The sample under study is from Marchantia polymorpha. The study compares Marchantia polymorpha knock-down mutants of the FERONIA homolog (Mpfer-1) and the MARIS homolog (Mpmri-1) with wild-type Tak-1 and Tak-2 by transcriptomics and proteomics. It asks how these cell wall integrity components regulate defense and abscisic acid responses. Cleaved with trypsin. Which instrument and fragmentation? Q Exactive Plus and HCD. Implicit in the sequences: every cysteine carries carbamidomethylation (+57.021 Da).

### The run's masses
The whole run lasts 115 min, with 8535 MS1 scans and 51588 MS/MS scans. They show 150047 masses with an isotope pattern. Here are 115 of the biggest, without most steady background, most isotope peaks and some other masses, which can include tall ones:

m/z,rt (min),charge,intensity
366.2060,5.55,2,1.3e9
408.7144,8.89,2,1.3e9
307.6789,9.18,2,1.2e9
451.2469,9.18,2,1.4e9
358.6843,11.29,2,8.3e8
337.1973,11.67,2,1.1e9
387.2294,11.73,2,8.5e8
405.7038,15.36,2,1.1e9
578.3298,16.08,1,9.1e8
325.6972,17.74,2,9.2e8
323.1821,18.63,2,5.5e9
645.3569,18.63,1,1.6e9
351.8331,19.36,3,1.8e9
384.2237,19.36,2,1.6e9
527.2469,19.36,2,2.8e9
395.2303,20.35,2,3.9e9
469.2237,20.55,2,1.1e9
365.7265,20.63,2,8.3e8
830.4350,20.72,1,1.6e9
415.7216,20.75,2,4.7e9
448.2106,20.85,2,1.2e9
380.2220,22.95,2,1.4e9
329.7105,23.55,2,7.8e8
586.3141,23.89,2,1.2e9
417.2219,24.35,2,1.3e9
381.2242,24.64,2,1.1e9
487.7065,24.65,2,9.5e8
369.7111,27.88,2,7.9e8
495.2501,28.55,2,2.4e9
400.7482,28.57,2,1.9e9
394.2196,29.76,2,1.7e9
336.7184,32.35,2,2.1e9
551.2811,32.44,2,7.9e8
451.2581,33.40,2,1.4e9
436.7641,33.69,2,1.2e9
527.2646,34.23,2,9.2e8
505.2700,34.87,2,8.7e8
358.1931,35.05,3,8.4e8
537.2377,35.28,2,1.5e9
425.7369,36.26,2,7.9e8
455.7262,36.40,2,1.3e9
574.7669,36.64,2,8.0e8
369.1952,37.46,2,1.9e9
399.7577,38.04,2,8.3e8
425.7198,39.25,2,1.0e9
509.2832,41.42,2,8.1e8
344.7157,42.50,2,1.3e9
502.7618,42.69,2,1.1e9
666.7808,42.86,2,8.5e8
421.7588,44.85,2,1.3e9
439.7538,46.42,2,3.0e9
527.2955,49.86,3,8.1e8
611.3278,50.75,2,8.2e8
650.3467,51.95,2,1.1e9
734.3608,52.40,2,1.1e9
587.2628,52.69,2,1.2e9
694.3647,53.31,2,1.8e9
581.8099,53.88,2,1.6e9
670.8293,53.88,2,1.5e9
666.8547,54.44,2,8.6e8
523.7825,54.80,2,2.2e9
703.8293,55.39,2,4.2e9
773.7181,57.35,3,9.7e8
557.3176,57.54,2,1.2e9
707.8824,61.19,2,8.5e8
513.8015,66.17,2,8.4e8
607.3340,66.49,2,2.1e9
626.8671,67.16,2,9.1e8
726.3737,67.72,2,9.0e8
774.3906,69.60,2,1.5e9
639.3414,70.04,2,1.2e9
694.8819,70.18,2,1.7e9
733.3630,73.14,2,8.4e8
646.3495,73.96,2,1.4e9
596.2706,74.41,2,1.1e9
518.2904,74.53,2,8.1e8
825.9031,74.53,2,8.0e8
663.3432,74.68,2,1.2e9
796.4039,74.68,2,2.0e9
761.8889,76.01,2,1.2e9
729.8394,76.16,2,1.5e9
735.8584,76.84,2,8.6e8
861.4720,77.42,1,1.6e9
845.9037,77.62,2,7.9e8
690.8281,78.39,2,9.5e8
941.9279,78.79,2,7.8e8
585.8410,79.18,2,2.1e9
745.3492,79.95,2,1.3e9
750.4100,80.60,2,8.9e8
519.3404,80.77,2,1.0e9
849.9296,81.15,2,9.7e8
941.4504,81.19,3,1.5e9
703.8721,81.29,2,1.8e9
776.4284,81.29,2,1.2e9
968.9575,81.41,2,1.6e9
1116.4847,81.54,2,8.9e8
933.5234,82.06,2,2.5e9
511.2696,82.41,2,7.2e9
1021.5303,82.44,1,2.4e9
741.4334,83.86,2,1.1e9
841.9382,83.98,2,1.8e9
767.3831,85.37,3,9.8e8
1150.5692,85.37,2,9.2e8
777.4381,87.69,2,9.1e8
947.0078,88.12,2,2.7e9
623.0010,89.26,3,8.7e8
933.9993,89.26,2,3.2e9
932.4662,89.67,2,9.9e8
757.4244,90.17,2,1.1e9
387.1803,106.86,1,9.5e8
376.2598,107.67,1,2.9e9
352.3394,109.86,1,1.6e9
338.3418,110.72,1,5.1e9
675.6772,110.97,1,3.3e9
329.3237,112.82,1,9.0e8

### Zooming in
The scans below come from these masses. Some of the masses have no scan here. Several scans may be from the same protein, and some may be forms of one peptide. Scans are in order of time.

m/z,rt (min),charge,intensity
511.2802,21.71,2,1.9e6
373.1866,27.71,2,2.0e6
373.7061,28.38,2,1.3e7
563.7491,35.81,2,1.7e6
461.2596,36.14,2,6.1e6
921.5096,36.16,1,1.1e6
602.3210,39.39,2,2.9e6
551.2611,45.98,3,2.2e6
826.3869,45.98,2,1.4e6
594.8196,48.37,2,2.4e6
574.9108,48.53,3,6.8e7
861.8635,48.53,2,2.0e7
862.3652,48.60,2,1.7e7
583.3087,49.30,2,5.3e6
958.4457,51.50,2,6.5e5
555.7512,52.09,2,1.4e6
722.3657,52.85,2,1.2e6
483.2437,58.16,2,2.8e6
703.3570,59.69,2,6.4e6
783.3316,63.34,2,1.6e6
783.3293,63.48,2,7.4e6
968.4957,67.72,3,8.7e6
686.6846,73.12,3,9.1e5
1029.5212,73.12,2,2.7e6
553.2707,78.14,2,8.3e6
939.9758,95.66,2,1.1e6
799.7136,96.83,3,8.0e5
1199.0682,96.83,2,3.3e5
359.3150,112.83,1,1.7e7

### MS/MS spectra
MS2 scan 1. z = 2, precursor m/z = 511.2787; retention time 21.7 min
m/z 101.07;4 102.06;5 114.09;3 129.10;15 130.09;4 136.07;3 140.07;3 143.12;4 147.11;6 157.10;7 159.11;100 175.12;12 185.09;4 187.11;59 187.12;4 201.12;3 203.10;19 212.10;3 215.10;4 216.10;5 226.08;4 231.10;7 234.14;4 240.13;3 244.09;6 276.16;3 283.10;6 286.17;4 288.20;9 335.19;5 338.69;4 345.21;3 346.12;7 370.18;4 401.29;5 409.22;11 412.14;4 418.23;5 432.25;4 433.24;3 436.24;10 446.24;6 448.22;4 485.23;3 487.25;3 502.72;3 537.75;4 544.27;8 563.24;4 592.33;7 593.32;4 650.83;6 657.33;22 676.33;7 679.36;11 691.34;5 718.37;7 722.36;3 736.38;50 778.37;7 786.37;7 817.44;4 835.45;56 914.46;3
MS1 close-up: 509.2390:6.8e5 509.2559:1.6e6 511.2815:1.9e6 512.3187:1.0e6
Annotated peaks:
ion	m/z
y1 +K	147.11
y2 +S	234.14
y3 +T	335.19
y4 +T	436.24
y6 +GV	592.33
y7 +S	679.36
y8 +G	736.38
y9 +V	835.45
y9²⁺	418.23
b2 +SV	187.11
b3 +V	286.17
b6 +GSG	487.25
y1-H2O	129.10
y1-NH3	130.09
y8-H2O	718.37
y9-H2O	817.44
y9-H2O²⁺	409.22
a2	159.11
int. VG	157.10
int. TT-H2O	185.09
int. VT	201.12
int. TT	203.10
Peptide: SVVGSGVTTSK
Confidence in the match: high
From: Pectinesterase (AXG93_323s1020, A0A176VSH2)

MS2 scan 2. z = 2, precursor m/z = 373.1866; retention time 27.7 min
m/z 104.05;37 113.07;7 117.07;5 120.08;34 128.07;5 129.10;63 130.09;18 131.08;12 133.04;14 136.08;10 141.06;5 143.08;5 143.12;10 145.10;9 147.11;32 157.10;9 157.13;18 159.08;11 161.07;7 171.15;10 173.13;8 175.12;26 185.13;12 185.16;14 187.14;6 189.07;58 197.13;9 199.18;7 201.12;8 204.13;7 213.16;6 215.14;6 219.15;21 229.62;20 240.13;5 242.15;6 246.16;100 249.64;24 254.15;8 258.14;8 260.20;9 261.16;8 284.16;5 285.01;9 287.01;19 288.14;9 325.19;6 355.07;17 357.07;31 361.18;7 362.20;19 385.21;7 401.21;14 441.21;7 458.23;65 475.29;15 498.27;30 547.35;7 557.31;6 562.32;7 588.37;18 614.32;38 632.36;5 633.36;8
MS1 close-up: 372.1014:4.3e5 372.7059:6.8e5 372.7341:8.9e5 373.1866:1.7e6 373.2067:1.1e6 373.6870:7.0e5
Annotated peaks:
ion	m/z
y1 +R	175.12
y2 +A	246.16
y3 +D	361.18
y4 +P	458.23
y4²⁺	229.62
y5 +V	557.31
y6 +G	614.32
b2 +MG	189.07
b3 +V	288.14
y4-NH3	441.21
a2	161.07
int. GVP	254.15
immonium M	104.05
Peptide: MGVPDAR
Confidence in the match: high
From: P-type Ca(2+) transporter (MARPO_0013s0119, A0A2R6XIG8)

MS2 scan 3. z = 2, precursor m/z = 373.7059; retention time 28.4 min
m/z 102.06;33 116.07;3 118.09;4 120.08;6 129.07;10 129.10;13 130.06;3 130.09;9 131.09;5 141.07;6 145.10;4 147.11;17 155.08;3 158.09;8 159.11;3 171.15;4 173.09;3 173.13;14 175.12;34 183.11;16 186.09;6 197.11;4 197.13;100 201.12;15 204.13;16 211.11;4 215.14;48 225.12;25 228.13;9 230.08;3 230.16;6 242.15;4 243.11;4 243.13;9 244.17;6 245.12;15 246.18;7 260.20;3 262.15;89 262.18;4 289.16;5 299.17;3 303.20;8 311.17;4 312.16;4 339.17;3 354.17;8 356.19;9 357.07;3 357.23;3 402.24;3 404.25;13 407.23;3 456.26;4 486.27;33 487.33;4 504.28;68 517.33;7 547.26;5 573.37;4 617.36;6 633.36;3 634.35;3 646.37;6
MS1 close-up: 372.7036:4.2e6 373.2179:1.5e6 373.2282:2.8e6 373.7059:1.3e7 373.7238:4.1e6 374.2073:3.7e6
Annotated peaks:
ion	m/z
y1 +K	147.11
y2 +G	204.13
y5 +NVS	504.28
y6 +I	617.36
b2 +EI	243.13
y1-H2O	129.10
y1-NH3	130.09
y5-H2O	486.27
b2-H2O	225.12
b3-H2O	339.17
a1	102.06
a2	215.14
Peptide: EINVSGK
Confidence in the match: very low
From: Uncharacterized protein (AXG93_3005s1260, A0A176WLE2), if the peptide is right

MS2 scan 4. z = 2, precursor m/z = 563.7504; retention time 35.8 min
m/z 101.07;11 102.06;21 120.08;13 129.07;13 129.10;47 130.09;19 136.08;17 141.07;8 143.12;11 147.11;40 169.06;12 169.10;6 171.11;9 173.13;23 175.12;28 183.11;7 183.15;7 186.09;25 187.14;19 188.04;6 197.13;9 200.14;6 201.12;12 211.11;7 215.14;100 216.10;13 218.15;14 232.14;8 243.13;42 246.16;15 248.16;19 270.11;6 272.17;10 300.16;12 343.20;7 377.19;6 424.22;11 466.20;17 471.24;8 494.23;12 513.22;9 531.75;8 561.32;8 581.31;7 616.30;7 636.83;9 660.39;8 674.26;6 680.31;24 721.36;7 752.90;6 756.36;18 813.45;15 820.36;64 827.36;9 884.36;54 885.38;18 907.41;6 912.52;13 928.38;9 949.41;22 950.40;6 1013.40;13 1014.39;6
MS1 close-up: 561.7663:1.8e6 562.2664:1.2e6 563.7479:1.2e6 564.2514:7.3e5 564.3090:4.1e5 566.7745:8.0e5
Annotated peaks:
ion	m/z
y1 +K	147.11
y2 +A	218.15
y4 +M(+15.99)E	494.23
y5 +W	680.31
y7 +GM(+15.99)	884.36
y8 +E	1013.40
b2 +LE	243.13
b3 +G	300.16
y1-H2O	129.10
y1-NH3	130.09
y2-H2O	200.14
y2-NH3	201.12
y5-CH4SO	616.30
y7-CH4SO	820.36
y8-CH4SO	949.41
a2	215.14
precursor-CH4SO²⁺	531.75
immonium E	102.06
Peptide: LEGM(+15.99)WM(+15.99)EAK
Confidence in the match: high
From: ER membrane protein complex subunit 2 (AXG93_3218s1240, A0A176WIM9)

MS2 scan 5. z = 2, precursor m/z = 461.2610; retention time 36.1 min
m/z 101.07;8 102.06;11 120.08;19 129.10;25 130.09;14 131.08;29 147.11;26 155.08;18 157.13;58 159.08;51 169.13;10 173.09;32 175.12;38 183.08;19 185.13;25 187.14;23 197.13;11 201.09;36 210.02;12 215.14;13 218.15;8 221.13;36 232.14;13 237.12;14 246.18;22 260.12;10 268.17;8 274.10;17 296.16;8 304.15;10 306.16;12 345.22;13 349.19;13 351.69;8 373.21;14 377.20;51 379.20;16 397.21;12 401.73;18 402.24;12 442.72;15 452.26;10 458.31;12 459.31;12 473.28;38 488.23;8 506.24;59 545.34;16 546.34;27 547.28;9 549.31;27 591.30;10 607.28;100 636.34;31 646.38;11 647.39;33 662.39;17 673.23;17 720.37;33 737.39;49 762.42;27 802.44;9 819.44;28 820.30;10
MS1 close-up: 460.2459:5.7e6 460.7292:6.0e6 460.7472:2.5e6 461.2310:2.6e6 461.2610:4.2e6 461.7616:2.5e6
Annotated peaks:
ion	m/z
y1 +R	175.12
y3 +VQ	402.24
y4 +A	473.28
y5 +Y	636.34
y6 +T	737.39
b2 +AL	185.13
y6-NH3	720.37
b3-H2O	268.17
a2	157.13
precursor-H2O²⁺	452.26
immonium Q	101.07
Peptide: ALTYAVQR
Confidence in the match: fairly high
From: Uncharacterized protein (AXG93_3233s1100, A0A176WCL3)
Probable second peptide in the scan: TGDTSLLGR [z=2] - b2 159.08, y2 232.14, b3 274.10, y3 345.22, y4 458.31, y5 545.34, y6 646.38

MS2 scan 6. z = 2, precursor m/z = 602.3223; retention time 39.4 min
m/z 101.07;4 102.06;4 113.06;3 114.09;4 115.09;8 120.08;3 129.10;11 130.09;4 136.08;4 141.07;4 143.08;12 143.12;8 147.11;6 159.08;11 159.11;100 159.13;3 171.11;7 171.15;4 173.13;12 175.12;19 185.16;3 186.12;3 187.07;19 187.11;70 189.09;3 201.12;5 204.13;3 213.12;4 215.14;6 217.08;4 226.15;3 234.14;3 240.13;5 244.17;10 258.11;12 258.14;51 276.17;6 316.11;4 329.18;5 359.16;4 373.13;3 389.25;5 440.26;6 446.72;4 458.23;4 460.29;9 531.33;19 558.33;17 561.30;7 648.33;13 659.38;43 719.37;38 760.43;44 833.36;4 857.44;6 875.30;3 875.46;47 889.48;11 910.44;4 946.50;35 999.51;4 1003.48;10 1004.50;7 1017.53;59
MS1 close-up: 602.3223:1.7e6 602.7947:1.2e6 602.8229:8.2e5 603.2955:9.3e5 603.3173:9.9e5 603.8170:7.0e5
Annotated peaks:
ion	m/z
y1 +R	175.12
y2 +T	276.17
y3 +I	389.25
y4 +A	460.29
y5 +A	531.33
y7 +GA	659.38
y8 +T	760.43
y9 +D	875.46
y10 +A	946.50
y11 +A	1017.53
b2 +SV	187.11
b3 +A	258.14
b4 +A	329.18
y9-H2O	857.44
b3-H2O	240.13
a2	159.11
int. AA-CO	115.09
int. TG-H2O	141.07
int. AA	143.08
int. VA-CO	143.12
int. TG	159.08
int. VA	171.11
int. DT-CO	189.09
int. IT	215.14
int. DT	217.08
int. AAD	258.11
int. AADT	359.16
Peptide: SVAADTGAAAITR
Confidence in the match: high
From: Peroxisomal ATPase PEX6 (Mp_3g11610, A0AAF6AZR8)
Probable second peptide in the scan: GEEGIASGSLER [z=2] - b2 187.07, b3 316.11, b4 373.13, y5 561.30, y6 648.33, y7 719.37, y9 889.48

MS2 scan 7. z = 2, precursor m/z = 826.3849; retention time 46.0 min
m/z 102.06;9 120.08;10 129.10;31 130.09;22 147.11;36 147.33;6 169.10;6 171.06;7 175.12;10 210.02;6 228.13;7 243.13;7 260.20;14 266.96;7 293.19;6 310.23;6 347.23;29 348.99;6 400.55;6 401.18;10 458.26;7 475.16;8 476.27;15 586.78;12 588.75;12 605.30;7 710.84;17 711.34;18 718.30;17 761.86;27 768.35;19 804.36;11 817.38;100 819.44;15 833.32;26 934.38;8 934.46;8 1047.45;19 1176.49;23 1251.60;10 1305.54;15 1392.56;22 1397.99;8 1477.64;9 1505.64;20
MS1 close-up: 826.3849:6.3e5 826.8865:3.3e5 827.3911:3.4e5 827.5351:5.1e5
Annotated peaks:
ion	m/z
y1 +K	147.11
y2 +L	260.20
y3 +S	347.23
y4 +E	476.27
y5 +E	605.30
y7 +TL	819.44
y8 +D	934.46
y11 +TTD	1251.60
y13²⁺ +RD	761.86
b3 +ERD	401.18
b6 +TTD	718.30
b7 +D	833.32
b8 +T	934.38
b9 +L	1047.45
b10 +E	1176.49
b10²⁺	588.75
b11 +E	1305.54
b12 +S	1392.56
b13 +L	1505.64
y1-H2O	129.10
y1-NH3	130.09
y4-H2O	458.26
a1	102.06
precursor-H2O²⁺	817.38
int. LE	243.13
Peptide: ERDTTDDTLEESLK
Confidence in the match: high
From: Peroxisomal ATPase PEX6 (Mp_3g11610, A0AAF6AZR8)

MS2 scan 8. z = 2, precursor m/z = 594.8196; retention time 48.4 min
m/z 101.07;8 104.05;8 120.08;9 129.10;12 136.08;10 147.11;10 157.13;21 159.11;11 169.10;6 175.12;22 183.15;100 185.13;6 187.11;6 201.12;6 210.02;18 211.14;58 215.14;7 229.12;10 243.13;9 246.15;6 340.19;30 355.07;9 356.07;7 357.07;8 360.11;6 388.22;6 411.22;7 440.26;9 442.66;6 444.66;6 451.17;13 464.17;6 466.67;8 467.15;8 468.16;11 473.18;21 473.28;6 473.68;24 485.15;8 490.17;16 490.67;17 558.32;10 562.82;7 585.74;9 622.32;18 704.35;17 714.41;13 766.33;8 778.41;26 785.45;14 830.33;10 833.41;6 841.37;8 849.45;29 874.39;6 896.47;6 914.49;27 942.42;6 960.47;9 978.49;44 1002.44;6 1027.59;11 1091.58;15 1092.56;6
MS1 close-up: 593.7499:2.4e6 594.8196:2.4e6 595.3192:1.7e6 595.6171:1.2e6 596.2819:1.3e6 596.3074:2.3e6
Annotated peaks:
ion	m/z
y1 +R	175.12
y2 +A	246.15
y7	778.41
y8 +A	849.45
y9 +E	978.49
b2 +LP	211.14
b3 +E	340.19
b4 +A	411.22
y9-H2O	960.47
a2	183.15
immonium Q	101.07
immonium Y	136.08
Peptide: LPEAVAQAYAR
Confidence in the match: low
From: Band 7 domain-containing protein (AXG93_3271s1190, A0A176VQP7), if the peptide is right

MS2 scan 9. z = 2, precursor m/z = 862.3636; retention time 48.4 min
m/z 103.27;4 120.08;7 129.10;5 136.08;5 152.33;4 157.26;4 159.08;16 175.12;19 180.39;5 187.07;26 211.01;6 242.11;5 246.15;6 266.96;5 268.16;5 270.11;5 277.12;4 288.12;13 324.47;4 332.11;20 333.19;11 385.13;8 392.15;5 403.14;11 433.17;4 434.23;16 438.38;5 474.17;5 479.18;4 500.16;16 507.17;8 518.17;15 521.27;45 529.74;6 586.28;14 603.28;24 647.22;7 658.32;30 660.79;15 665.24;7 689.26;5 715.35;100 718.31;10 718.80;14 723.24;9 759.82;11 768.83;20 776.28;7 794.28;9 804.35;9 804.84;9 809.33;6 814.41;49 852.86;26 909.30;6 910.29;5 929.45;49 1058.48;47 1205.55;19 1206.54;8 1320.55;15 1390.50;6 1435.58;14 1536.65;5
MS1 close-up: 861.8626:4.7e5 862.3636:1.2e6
Annotated peaks:
ion	m/z
y1 +R	175.12
y2 +A	246.15
y3 +S	333.19
y4 +T	434.23
y5 +S	521.27
y6 +H	658.32
y7 +G	715.35
y8 +V	814.41
y9 +D	929.45
y10 +E	1058.48
y10²⁺	529.74
y11 +F	1205.55
y11²⁺	603.28
y12²⁺ +D	660.79
y13²⁺ +D	718.31
y14 +T	1536.65
y14²⁺	768.83
y15²⁺ +A	804.35
b2 +DA	187.07
b3 +T	288.12
b4 +D	403.14
b5 +D	518.17
b6 +F	665.24
b7 +E	794.28
b8 +D	909.30
y14-H2O²⁺	759.82
b3-H2O	270.11
b4-H2O	385.13
b5-H2O	500.16
b6-H2O	647.22
b7-H2O	776.28
a2	159.08
precursor-H2O²⁺	852.86
int. FE	277.12
int. TDD	332.11
int. DFE	392.15
int. TDDF	479.18
int. DDFE	507.17
immonium F	120.08
y13²⁺ 13C	718.80
Peptide: DATDDFEDVGHSTSAR as its M+1 isotope
Confidence in the match: high
From: Cytochrome b5 heme-binding domain-containing protein (AXG93_2423s1080, A0A176VQE7)

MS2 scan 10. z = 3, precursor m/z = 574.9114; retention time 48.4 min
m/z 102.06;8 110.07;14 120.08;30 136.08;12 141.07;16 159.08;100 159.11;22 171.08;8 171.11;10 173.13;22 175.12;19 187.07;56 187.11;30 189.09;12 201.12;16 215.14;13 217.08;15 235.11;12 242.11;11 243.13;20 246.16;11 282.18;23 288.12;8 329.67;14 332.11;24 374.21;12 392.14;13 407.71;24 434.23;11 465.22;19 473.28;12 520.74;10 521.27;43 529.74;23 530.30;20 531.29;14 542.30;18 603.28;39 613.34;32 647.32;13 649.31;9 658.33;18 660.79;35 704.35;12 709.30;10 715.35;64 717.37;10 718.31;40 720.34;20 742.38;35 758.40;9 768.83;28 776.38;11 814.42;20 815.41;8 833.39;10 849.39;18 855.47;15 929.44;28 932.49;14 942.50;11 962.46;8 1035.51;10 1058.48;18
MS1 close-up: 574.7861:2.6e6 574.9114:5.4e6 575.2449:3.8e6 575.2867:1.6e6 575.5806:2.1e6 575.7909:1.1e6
Annotated peaks:
ion	m/z
y1 +R	175.12
y2 +A	246.16
y4 +TS	434.23
y5 +S	521.27
y6 +H	658.33
y6²⁺	329.67
y7 +G	715.35
y8 +V	814.42
y8²⁺	407.71
y9 +D	929.44
y9²⁺	465.22
y10 +E	1058.48
y10²⁺	529.74
y11²⁺ +F	603.28
y12²⁺ +D	660.79
y13²⁺ +D	718.31
y14²⁺ +T	768.83
b2 +DA	187.07
b3 +T	288.12
y10-H2O²⁺	520.74
y13-H2O²⁺	709.30
a2	159.08
int. ST-H2O	171.08
int. ST	189.09
int. TD	217.08
int. TDD	332.11
int. DFE	392.14
immonium E	102.06
immonium H	110.07
immonium F	120.08
Peptide: DATDDFEDVGHSTSAR
Confidence in the match: high
From: Cytochrome b5 heme-binding domain-containing protein (AXG93_2423s1080, A0A176VQE7)

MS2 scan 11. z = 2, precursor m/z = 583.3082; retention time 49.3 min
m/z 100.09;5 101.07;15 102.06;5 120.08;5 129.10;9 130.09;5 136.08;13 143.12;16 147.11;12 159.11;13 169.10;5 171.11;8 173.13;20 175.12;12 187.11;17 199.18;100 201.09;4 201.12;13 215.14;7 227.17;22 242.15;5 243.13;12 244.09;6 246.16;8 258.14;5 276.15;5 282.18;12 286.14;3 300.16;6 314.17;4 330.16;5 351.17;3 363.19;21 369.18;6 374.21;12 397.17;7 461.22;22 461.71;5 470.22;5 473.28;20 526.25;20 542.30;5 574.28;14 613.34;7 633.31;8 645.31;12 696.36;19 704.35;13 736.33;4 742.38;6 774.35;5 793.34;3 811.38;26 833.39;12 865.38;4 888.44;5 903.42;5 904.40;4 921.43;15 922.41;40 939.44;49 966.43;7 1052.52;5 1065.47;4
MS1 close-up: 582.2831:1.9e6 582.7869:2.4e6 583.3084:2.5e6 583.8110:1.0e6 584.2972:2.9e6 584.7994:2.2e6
Annotated peaks:
ion	m/z
y1 +K	147.11
y2 +E	276.15
y3 +S	363.19
y4 +Y	526.25
y6 +GL	696.36
y7 +D	811.38
y8 +Q	939.44
y8²⁺	470.22
y9 +I	1052.52
b2 +LI	227.17
y1-H2O	129.10
y1-NH3	130.09
y2-H2O	258.14
y8-H2O	921.43
y8-NH3	922.41
y8-H2O²⁺	461.22
y8-NH3²⁺	461.71
a2	199.18
int. GL-CO	143.12
int. GL	171.11
int. IQ	242.15
int. QD	244.09
int. DGL	286.14
immonium Q	101.07
immonium E	102.06
immonium Y	136.08
Peptide: LIQDGLYSEK
Confidence in the match: high
From: Peroxisomal ATPase PEX6 (Mp_3g11610, A0AAF6AZR8)

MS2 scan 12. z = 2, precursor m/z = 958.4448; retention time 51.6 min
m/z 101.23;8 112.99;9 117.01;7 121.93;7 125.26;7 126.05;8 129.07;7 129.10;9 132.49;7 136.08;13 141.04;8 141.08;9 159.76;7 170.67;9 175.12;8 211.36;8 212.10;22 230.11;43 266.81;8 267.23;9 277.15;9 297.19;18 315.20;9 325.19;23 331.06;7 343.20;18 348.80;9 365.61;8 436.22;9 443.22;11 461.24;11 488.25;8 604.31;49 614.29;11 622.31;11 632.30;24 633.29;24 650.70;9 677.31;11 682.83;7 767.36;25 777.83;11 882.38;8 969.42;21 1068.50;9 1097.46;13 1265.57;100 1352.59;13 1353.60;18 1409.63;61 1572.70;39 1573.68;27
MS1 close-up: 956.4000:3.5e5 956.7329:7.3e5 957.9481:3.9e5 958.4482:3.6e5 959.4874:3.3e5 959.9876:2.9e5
Annotated peaks:
ion	m/z
y1 +R	175.12
y4 +SSS	436.22
y6 +PA	604.31
y7 +Y	767.36
y8 +D	882.38
y9 +S	969.42
y12 +PAQ	1265.57
y12²⁺	633.29
y13 +S	1352.59
y14 +G	1409.63
y15 +Y	1572.70
b2 +GA	129.07
b3 +T	230.11
b4 +I	343.20
y15-H2O²⁺	777.83
b3-H2O	212.10
b4-H2O	325.19
b5-H2O	488.25
b7-H2O	632.30
a4	315.20
int. IY	277.15
immonium Y	136.08
y13 13C	1353.60
Peptide: GATIYGSPAQSDYPASSSR as its M+1 isotope
Confidence in the match: high
From: Rhamnogalacturonase A/B/Epimerase-like pectate lyase domain-containing protein (AXG93_4295s1830, A0A176WAS6)

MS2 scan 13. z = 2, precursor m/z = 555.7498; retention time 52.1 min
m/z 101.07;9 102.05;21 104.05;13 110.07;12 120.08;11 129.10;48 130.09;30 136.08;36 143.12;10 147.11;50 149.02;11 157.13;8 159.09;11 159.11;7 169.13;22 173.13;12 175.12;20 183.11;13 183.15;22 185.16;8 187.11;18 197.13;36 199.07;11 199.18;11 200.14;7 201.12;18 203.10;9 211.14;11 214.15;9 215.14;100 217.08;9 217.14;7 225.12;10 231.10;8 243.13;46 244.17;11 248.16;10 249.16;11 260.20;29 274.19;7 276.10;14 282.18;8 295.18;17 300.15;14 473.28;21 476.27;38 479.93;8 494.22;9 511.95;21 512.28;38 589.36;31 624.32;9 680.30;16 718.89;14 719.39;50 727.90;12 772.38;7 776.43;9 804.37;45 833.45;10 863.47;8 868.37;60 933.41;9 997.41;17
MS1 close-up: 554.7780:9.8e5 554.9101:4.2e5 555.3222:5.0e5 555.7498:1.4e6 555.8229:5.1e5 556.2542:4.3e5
Against scan 4, this peptide measures about 16.00 Da lighter. The peaks in common include that scan's b2, b3, y1 and y5. Moved by the same mass: that scan's y7 to 868.37, y8 to 997.41.
Annotated peaks:
ion	m/z
y1 +K	147.11
y5	680.30
y7 +GM	868.37
y8 +E	997.41
b2 +LE	243.13
b3 +G	300.15
y1-H2O	129.10
y1-NH3	130.09
y2-H2O	200.14
y2-NH3	201.12
y7-CH4SO	804.37
y8-CH4SO	933.41
b2-H2O	225.12
a2	215.14
immonium E	102.05
immonium M	104.05
immonium W	159.09
Peptide: LEGMWM(+15.99)EAK
Confidence in the match: high
From: ER membrane protein complex subunit 2 (AXG93_3218s1240, A0A176WIM9)

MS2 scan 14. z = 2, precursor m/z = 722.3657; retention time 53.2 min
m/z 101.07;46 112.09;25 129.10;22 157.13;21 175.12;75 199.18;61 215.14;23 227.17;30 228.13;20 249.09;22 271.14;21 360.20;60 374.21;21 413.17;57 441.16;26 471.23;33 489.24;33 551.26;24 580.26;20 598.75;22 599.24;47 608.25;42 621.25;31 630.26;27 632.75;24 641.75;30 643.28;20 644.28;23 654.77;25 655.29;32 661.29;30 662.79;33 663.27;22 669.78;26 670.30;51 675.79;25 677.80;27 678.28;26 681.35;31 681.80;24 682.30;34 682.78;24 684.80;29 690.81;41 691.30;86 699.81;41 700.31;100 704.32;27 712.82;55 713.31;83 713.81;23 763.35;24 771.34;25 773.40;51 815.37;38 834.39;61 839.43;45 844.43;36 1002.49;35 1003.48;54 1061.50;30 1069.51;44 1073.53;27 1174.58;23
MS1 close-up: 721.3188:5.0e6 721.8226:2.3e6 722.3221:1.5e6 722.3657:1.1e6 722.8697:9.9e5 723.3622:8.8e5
Annotated peaks:
ion	m/z
y1 +R	175.12
y6	773.40
y7 +A	844.43
y9 +SA	1002.49
y10 +A	1073.53
a2	215.14
immonium Q	101.07
immonium R-NH3	112.09
Peptide: LEQASAAPVCLER
Confidence in the match: medium
From: Glycosyltransferase 61 catalytic domain-containing protein (AXG93_1487s1310, A0A176WPY8), if the peptide is right
Probable second peptide in the scan: AAQLNIAMTNGNAR [z=2] - b3 271.14, y3 360.20, y7 763.35, y8 834.39, y10 1061.50

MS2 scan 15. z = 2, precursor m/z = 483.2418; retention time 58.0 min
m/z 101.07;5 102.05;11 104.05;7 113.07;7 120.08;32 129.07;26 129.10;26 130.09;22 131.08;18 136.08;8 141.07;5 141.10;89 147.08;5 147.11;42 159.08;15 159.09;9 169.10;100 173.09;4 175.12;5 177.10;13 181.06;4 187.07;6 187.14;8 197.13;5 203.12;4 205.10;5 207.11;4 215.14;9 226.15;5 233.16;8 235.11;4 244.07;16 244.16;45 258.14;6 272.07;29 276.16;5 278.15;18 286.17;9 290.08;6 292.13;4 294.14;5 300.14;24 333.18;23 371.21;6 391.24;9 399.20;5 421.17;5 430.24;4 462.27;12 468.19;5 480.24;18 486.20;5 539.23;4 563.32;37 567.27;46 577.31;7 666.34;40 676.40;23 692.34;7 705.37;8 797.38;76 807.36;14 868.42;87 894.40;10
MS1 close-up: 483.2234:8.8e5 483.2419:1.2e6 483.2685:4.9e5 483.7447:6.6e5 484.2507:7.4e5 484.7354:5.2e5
Annotated peaks:
ion	m/z
y1 +K	147.11
y2 +M	278.15
y3 +L	391.24
y4 +A	462.27
y5 +T	563.32
y6 +I	676.40
b2 +EC	290.08
y1-H2O	129.10
y1-NH3	130.09
b2-H2O	272.07
b4-H2O	486.20
a1	102.05
immonium M	104.05
Peptide: ECITALMK
Confidence in the match: high
From: ER membrane protein complex subunit 2 (AXG93_3218s1240, A0A176WIM9)

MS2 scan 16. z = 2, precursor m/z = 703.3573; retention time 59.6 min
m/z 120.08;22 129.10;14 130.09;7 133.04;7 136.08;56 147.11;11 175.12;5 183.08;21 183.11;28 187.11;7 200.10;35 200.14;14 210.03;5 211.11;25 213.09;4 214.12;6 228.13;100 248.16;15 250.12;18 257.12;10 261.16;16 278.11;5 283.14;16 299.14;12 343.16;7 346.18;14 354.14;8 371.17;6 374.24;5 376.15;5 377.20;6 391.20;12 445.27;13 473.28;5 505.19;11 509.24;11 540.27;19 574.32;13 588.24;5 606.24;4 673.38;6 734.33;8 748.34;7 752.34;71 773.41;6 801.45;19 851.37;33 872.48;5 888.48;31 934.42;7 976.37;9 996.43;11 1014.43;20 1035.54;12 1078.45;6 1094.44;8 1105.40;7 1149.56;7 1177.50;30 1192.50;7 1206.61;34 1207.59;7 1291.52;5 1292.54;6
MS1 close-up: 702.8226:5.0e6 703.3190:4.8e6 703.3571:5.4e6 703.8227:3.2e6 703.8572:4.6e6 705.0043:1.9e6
Annotated peaks:
ion	m/z
y1 +K	147.11
y2 +N	261.16
y3 +L	374.24
y4 +A	445.27
y5 +E	574.32
y8 +GAV	801.45
y9 +S	888.48
y10 +F	1035.54
y12 +GN	1206.61
b2 +AQ	200.10
b3 +G	257.12
b4 +N	371.17
y1-H2O	129.10
y1-NH3	130.09
b2-NH3	183.08
b4-NH3	354.14
b6-NH3	588.24
int. GAV	228.13
immonium F	120.08
Peptide: AQGNFSGAVEALNK
Confidence in the match: high
From: ER membrane protein complex subunit 2 (AXG93_3218s1240, A0A176WIM9)

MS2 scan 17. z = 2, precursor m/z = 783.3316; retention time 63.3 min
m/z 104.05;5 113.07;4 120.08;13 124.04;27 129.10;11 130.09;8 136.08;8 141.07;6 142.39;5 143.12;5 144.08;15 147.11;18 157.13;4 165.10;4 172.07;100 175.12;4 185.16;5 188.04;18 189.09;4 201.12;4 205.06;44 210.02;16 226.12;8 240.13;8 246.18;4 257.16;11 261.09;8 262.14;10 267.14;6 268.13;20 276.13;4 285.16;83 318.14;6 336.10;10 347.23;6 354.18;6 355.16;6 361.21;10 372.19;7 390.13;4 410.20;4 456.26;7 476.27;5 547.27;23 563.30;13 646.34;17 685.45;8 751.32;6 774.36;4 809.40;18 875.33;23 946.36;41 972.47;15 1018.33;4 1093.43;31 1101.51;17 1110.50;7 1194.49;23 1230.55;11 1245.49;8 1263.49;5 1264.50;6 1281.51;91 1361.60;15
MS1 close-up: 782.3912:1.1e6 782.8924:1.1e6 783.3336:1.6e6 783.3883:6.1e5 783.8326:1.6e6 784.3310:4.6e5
Annotated peaks:
ion	m/z
y1 +K	147.11
y2 +D	262.14
y3 +V	361.21
y5 +GE	547.27
y6 +V	646.34
y7 +Y	809.40
y8 +Y	972.47
y9 +E	1101.51
y10 +E	1230.55
y11 +M	1361.60
b2 +GM(+15.99)	205.06
b3 +M	336.10
y1-H2O	129.10
y1-NH3	130.09
b2-CH4SO	141.07
precursor-CH4SO²⁺	751.32
int. MEE	390.13
immonium M	104.05
immonium Y	136.08
Peptide: GM(+15.99)MEEYYVGEVDK
Confidence in the match: high
From: Cytochrome b5 heme-binding domain-containing protein (AXG93_2423s1080, A0A176VQE7)

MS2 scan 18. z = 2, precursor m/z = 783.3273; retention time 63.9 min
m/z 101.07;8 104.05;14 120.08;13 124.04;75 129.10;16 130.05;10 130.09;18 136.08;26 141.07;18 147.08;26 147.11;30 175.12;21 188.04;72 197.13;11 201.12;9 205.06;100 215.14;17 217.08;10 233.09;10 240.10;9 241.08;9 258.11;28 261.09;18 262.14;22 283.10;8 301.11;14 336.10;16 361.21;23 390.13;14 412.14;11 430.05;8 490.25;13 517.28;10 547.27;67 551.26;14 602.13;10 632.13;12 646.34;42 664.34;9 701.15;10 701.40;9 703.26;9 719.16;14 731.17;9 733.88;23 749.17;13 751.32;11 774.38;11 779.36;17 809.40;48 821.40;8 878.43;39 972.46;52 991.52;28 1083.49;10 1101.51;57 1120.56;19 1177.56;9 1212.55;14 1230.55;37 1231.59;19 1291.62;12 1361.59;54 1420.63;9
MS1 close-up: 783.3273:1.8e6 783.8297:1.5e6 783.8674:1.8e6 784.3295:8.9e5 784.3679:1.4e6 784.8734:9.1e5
Same precursor as scan 17. Recurring here: scan 17's y3, y5, y6, y7, y8, y9, y10 and y11.
Annotated peaks:
ion	m/z
y1 +K	147.11
y2 +D	262.14
y3 +V	361.21
y4 +E	490.25
y5 +G	547.27
y6 +V	646.34
y7 +Y	809.40
y8 +Y	972.46
y9 +E	1101.51
y9²⁺	551.26
y10 +E	1230.55
y11 +M	1361.59
b2 +GM(+15.99)	205.06
b3 +M	336.10
y1-H2O	129.10
y1-NH3	130.09
b2-CH4SO	141.07
precursor-CH4SO²⁺	751.32
int. ME-CO	233.09
int. ME	261.09
int. MEE	390.13
immonium M	104.05
immonium Y	136.08
Peptide: GM(+15.99)MEEYYVGEVDK
Confidence in the match: high
From: Cytochrome b5 heme-binding domain-containing protein (AXG93_2423s1080, A0A176VQE7)

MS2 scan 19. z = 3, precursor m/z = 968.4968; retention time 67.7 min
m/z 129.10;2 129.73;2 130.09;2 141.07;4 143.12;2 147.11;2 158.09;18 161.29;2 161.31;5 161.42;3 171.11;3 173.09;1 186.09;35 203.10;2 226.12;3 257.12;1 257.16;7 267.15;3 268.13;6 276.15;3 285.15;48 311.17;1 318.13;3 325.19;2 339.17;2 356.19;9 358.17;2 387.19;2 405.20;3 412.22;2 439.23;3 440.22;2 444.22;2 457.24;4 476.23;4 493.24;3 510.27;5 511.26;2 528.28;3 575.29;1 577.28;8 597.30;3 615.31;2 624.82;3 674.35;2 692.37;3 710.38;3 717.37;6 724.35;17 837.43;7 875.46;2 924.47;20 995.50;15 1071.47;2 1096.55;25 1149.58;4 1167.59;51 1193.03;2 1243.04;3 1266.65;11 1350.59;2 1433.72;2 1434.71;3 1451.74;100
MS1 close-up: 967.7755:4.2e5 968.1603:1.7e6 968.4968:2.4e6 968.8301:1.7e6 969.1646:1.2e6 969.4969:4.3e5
Annotated peaks: none
Peptide: no reliable match

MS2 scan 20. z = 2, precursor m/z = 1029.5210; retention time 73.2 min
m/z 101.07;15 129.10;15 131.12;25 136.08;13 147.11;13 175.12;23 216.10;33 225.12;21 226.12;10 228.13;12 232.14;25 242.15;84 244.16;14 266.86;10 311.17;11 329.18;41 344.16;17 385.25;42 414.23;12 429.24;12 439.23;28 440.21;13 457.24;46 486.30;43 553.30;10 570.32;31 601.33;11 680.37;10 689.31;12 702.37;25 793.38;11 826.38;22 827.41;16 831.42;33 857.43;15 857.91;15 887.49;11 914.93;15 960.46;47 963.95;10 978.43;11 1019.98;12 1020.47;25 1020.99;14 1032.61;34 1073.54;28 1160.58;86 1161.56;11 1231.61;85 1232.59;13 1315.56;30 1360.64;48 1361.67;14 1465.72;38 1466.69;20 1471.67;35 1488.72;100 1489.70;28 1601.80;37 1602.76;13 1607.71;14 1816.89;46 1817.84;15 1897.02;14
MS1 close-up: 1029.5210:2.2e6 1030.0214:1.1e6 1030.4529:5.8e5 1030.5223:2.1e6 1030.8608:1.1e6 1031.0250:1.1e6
Annotated peaks:
ion	m/z
y1 +R	175.12
y3 +PL	385.25
y4 +T	486.30
y5 +D	601.33
y6 +T	702.37
y7 +E	831.42
y8 +E	960.46
y9 +L	1073.54
y10 +S	1160.58
y11 +A	1231.61
y12 +E	1360.64
y13 +Q	1488.72
y14 +I	1601.80
y16 +SQ	1816.89
b2 +IQ	242.15
b3 +S	329.18
b4 +Q	457.24
b5 +I	570.32
b2-NH3	225.12
b3-H2O	311.17
b4-H2O	439.23
b4-NH3	440.21
b5-NH3	553.30
b6-H2O	680.37
a4	429.24
int. QS	216.10
int. QSQ	344.16
immonium Q	101.07
Peptide: IQSQIQEASLEETDTPLR
Confidence in the match: high
From: P-type Ca(2+) transporter (MARPO_0013s0119, A0A2R6XIG8)

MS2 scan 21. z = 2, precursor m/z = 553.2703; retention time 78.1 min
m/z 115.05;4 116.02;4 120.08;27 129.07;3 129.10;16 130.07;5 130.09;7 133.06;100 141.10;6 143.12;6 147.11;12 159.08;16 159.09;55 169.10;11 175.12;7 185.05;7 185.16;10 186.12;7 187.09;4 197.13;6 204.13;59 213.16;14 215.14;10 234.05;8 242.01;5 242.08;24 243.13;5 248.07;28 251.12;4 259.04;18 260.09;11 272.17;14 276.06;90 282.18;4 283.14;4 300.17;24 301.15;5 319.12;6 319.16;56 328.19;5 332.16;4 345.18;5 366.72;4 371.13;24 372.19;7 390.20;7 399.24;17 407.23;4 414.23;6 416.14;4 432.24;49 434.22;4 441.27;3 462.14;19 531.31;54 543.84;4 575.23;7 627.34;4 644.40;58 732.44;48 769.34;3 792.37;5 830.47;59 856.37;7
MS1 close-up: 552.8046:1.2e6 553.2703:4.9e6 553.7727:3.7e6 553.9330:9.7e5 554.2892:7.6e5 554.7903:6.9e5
Annotated peaks:
ion	m/z
y1 +K	147.11
y2 +G	204.13
y3 +D	319.16
y4 +I	432.24
y5 +V	531.31
y6 +L	644.40
y7 +W	830.47
b2 +DC	276.06
b3 +W	462.14
b4 +L	575.23
y1-H2O	129.10
y1-NH3	130.09
y2-H2O	186.12
y3-H2O	301.15
y4-H2O	414.23
y7-NH3²⁺	407.23
a2	248.07
int. LV-CO	185.16
int. LV	213.16
int. WL-CO	272.17
int. WL	300.17
int. VID	328.19
int. WLV	399.24
int. LVID	441.27
immonium W	159.09
Peptide: DCWLVIDGK
Confidence in the match: high
From: Cytochrome b5 heme-binding domain-containing protein (AXG93_2423s1080, A0A176VQE7)

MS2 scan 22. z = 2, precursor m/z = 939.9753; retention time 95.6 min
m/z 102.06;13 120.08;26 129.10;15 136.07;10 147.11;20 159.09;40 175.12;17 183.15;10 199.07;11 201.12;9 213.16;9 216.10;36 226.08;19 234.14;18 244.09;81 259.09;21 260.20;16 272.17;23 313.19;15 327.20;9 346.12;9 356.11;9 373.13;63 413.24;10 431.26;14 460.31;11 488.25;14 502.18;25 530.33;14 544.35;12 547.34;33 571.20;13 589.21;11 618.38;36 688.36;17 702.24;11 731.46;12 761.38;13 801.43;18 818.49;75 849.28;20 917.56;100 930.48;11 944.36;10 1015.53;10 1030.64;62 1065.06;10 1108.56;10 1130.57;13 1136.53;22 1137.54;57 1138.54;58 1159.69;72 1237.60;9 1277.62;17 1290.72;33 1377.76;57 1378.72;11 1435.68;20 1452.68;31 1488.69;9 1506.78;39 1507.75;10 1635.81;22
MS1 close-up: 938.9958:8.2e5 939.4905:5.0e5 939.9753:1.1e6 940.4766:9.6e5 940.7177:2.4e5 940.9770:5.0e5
Annotated peaks:
ion	m/z
y1 +K	147.11
y2 +L	260.20
y4 +TV	460.31
y5 +S	547.34
y6 +A	618.38
y7 +L	731.46
y8 +S	818.49
y9 +V	917.56
y10 +I	1030.64
y11 +E	1159.69
y12 +M	1290.72
y13 +S	1377.76
b2 +NE	244.09
b3 +E	373.13
b4 +E	502.18
b5 +S	589.21
b7 +ME	849.28
y1-H2O	129.10
b2-H2O	226.08
b3-NH3	356.11
b5-H2O	571.20
b6-H2O	702.24
b8-H2O	944.36
a2	216.10
int. SL	201.12
int. IV	213.16
int. EE	259.09
int. EES	346.12
immonium E	102.06
Peptide: NEEESMEIVSLASTVLK
Confidence in the match: high
From: ER membrane protein complex subunit 2 (AXG93_3218s1240, A0A176WIM9)

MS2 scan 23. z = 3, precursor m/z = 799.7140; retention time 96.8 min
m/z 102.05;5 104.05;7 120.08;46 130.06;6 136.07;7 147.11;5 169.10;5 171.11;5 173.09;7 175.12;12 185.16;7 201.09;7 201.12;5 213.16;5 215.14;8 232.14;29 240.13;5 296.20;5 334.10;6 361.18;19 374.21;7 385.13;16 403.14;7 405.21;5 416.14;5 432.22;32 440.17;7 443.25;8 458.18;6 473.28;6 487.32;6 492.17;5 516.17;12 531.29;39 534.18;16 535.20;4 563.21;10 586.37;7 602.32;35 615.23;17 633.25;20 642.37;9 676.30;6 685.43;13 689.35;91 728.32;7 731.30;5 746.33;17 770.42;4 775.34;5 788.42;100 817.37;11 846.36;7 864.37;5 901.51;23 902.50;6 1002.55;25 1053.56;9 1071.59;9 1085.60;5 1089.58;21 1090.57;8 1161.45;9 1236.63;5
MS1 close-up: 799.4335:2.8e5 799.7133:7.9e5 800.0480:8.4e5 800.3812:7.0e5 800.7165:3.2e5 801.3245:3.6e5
Annotated peaks:
ion	m/z
y1 +R	175.12
y2 +G	232.14
y3 +E	361.18
y4 +A	432.22
y5 +V	531.29
y6 +A	602.32
y7 +S	689.35
y8 +V	788.42
y9 +I	901.51
y10 +T	1002.55
y11 +S	1089.58
b2 +EA	201.09
b4 +SD	403.14
b5 +M	534.18
b6 +V	633.25
b7 +L	746.33
b8 +A	817.37
b4-H2O	385.13
b5-H2O	516.17
b7-H2O	728.32
a1	102.05
a2	173.09
int. AV	171.11
int. VL-CO	185.16
int. VL	213.16
int. TI	215.14
int. SDM	334.10
int. ADDN	416.14
int. DDNF	492.17
immonium M	104.05
immonium F	120.08
Peptide: EASDMVLADDNFSTIVSAVAEGR
Confidence in the match: high
From: P-type Ca(2+) transporter (MARPO_0013s0119, A0A2R6XIG8)

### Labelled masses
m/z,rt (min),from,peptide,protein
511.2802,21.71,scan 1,SVVGSGVTTSK,Pectinesterase (A0A176VSH2)
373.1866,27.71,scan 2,MGVPDAR,P-type Ca(2+) transporter (A0A2R6XIG8)
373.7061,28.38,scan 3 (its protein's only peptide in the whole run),EINVSGK (only a guess),"Uncharacterized protein (A0A176WLE2), if the peptide is right (rests on one peptide)"
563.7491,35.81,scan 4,LEGM(+15.99)WM(+15.99)EAK,ER membrane protein complex subunit 2 (A0A176WIM9)
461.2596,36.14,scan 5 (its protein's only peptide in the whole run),ALTYAVQR,Uncharacterized protein (A0A176WCL3) (rests on one peptide)
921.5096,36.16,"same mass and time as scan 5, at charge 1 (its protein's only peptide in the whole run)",ALTYAVQR,Uncharacterized protein (A0A176WCL3) (rests on one peptide)
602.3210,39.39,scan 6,SVAADTGAAAITR,Peroxisomal ATPase PEX6 (A0AAF6AZR8)
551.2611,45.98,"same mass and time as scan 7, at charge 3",ERDTTDDTLEESLK,Peroxisomal ATPase PEX6 (A0AAF6AZR8)
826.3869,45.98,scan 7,ERDTTDDTLEESLK,Peroxisomal ATPase PEX6 (A0AAF6AZR8)
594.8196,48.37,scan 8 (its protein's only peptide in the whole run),LPEAVAQAYAR (only a guess),"Band 7 domain-containing protein (A0A176VQP7), if the peptide is right (rests on one peptide)"
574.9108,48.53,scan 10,DATDDFEDVGHSTSAR,Cytochrome b5 heme-binding domain-containing protein (A0A176VQE7)
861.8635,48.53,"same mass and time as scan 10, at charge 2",DATDDFEDVGHSTSAR,Cytochrome b5 heme-binding domain-containing protein (A0A176VQE7)
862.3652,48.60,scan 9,DATDDFEDVGHSTSAR as its M+1 isotope,Cytochrome b5 heme-binding domain-containing protein (A0A176VQE7)
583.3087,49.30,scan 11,LIQDGLYSEK,Peroxisomal ATPase PEX6 (A0AAF6AZR8)
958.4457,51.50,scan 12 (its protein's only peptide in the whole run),GATIYGSPAQSDYPASSSR as its M+1 isotope,Rhamnogalacturonase A/B/Epimerase-like pectate lyase domain-containing protein (A0A176WAS6) (rests on one peptide)
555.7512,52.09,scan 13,LEGMWM(+15.99)EAK,ER membrane protein complex subunit 2 (A0A176WIM9)
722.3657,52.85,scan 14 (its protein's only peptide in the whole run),LEQASAAPVCLER (uncertain),"Glycosyltransferase 61 catalytic domain-containing protein (A0A176WPY8), if the peptide is right (rests on one peptide)"
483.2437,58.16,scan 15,ECITALMK,ER membrane protein complex subunit 2 (A0A176WIM9)
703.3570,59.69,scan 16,AQGNFSGAVEALNK,ER membrane protein complex subunit 2 (A0A176WIM9)
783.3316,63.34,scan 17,GM(+15.99)MEEYYVGEVDK,Cytochrome b5 heme-binding domain-containing protein (A0A176VQE7)
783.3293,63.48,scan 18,GM(+15.99)MEEYYVGEVDK,Cytochrome b5 heme-binding domain-containing protein (A0A176VQE7)
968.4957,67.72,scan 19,unassigned,-
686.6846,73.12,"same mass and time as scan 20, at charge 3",IQSQIQEASLEETDTPLR,P-type Ca(2+) transporter (A0A2R6XIG8)
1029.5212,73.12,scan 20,IQSQIQEASLEETDTPLR,P-type Ca(2+) transporter (A0A2R6XIG8)
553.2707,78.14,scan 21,DCWLVIDGK,Cytochrome b5 heme-binding domain-containing protein (A0A176VQE7)
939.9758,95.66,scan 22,NEEESMEIVSLASTVLK,ER membrane protein complex subunit 2 (A0A176WIM9)
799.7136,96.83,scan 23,EASDMVLADDNFSTIVSAVAEGR,P-type Ca(2+) transporter (A0A2R6XIG8)
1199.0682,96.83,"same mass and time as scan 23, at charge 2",EASDMVLADDNFSTIVSAVAEGR,P-type Ca(2+) transporter (A0A2R6XIG8)
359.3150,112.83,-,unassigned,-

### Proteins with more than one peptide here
- Scans 2, 20 and 23: 3 peptides of P-type Ca(2+) transporter (MARPO_0013s0119, A0A2R6XIG8). These scans cover residues 237-254, 455-461 and 750-772 of its 1071 residues.
- Scans 4, 13, 15, 16 and 22: 4 peptides of ER membrane protein complex subunit 2 (AXG93_3218s1240, A0A176WIM9). These scans cover residues 86-93, 104-112, 145-158 and 319-335 of its 360 residues.
- Scans 6, 7 and 11: 3 peptides of Peroxisomal ATPase PEX6 (Mp_3g11610, A0AAF6AZR8). These scans cover residues 623-636 and 652-674 of its 1040 residues.
- Scans 9, 10, 17, 18 and 21: 3 peptides of Cytochrome b5 heme-binding domain-containing protein (AXG93_2423s1080, A0A176VQE7). These scans cover residues 20-28 and 53-81 of its 134 residues.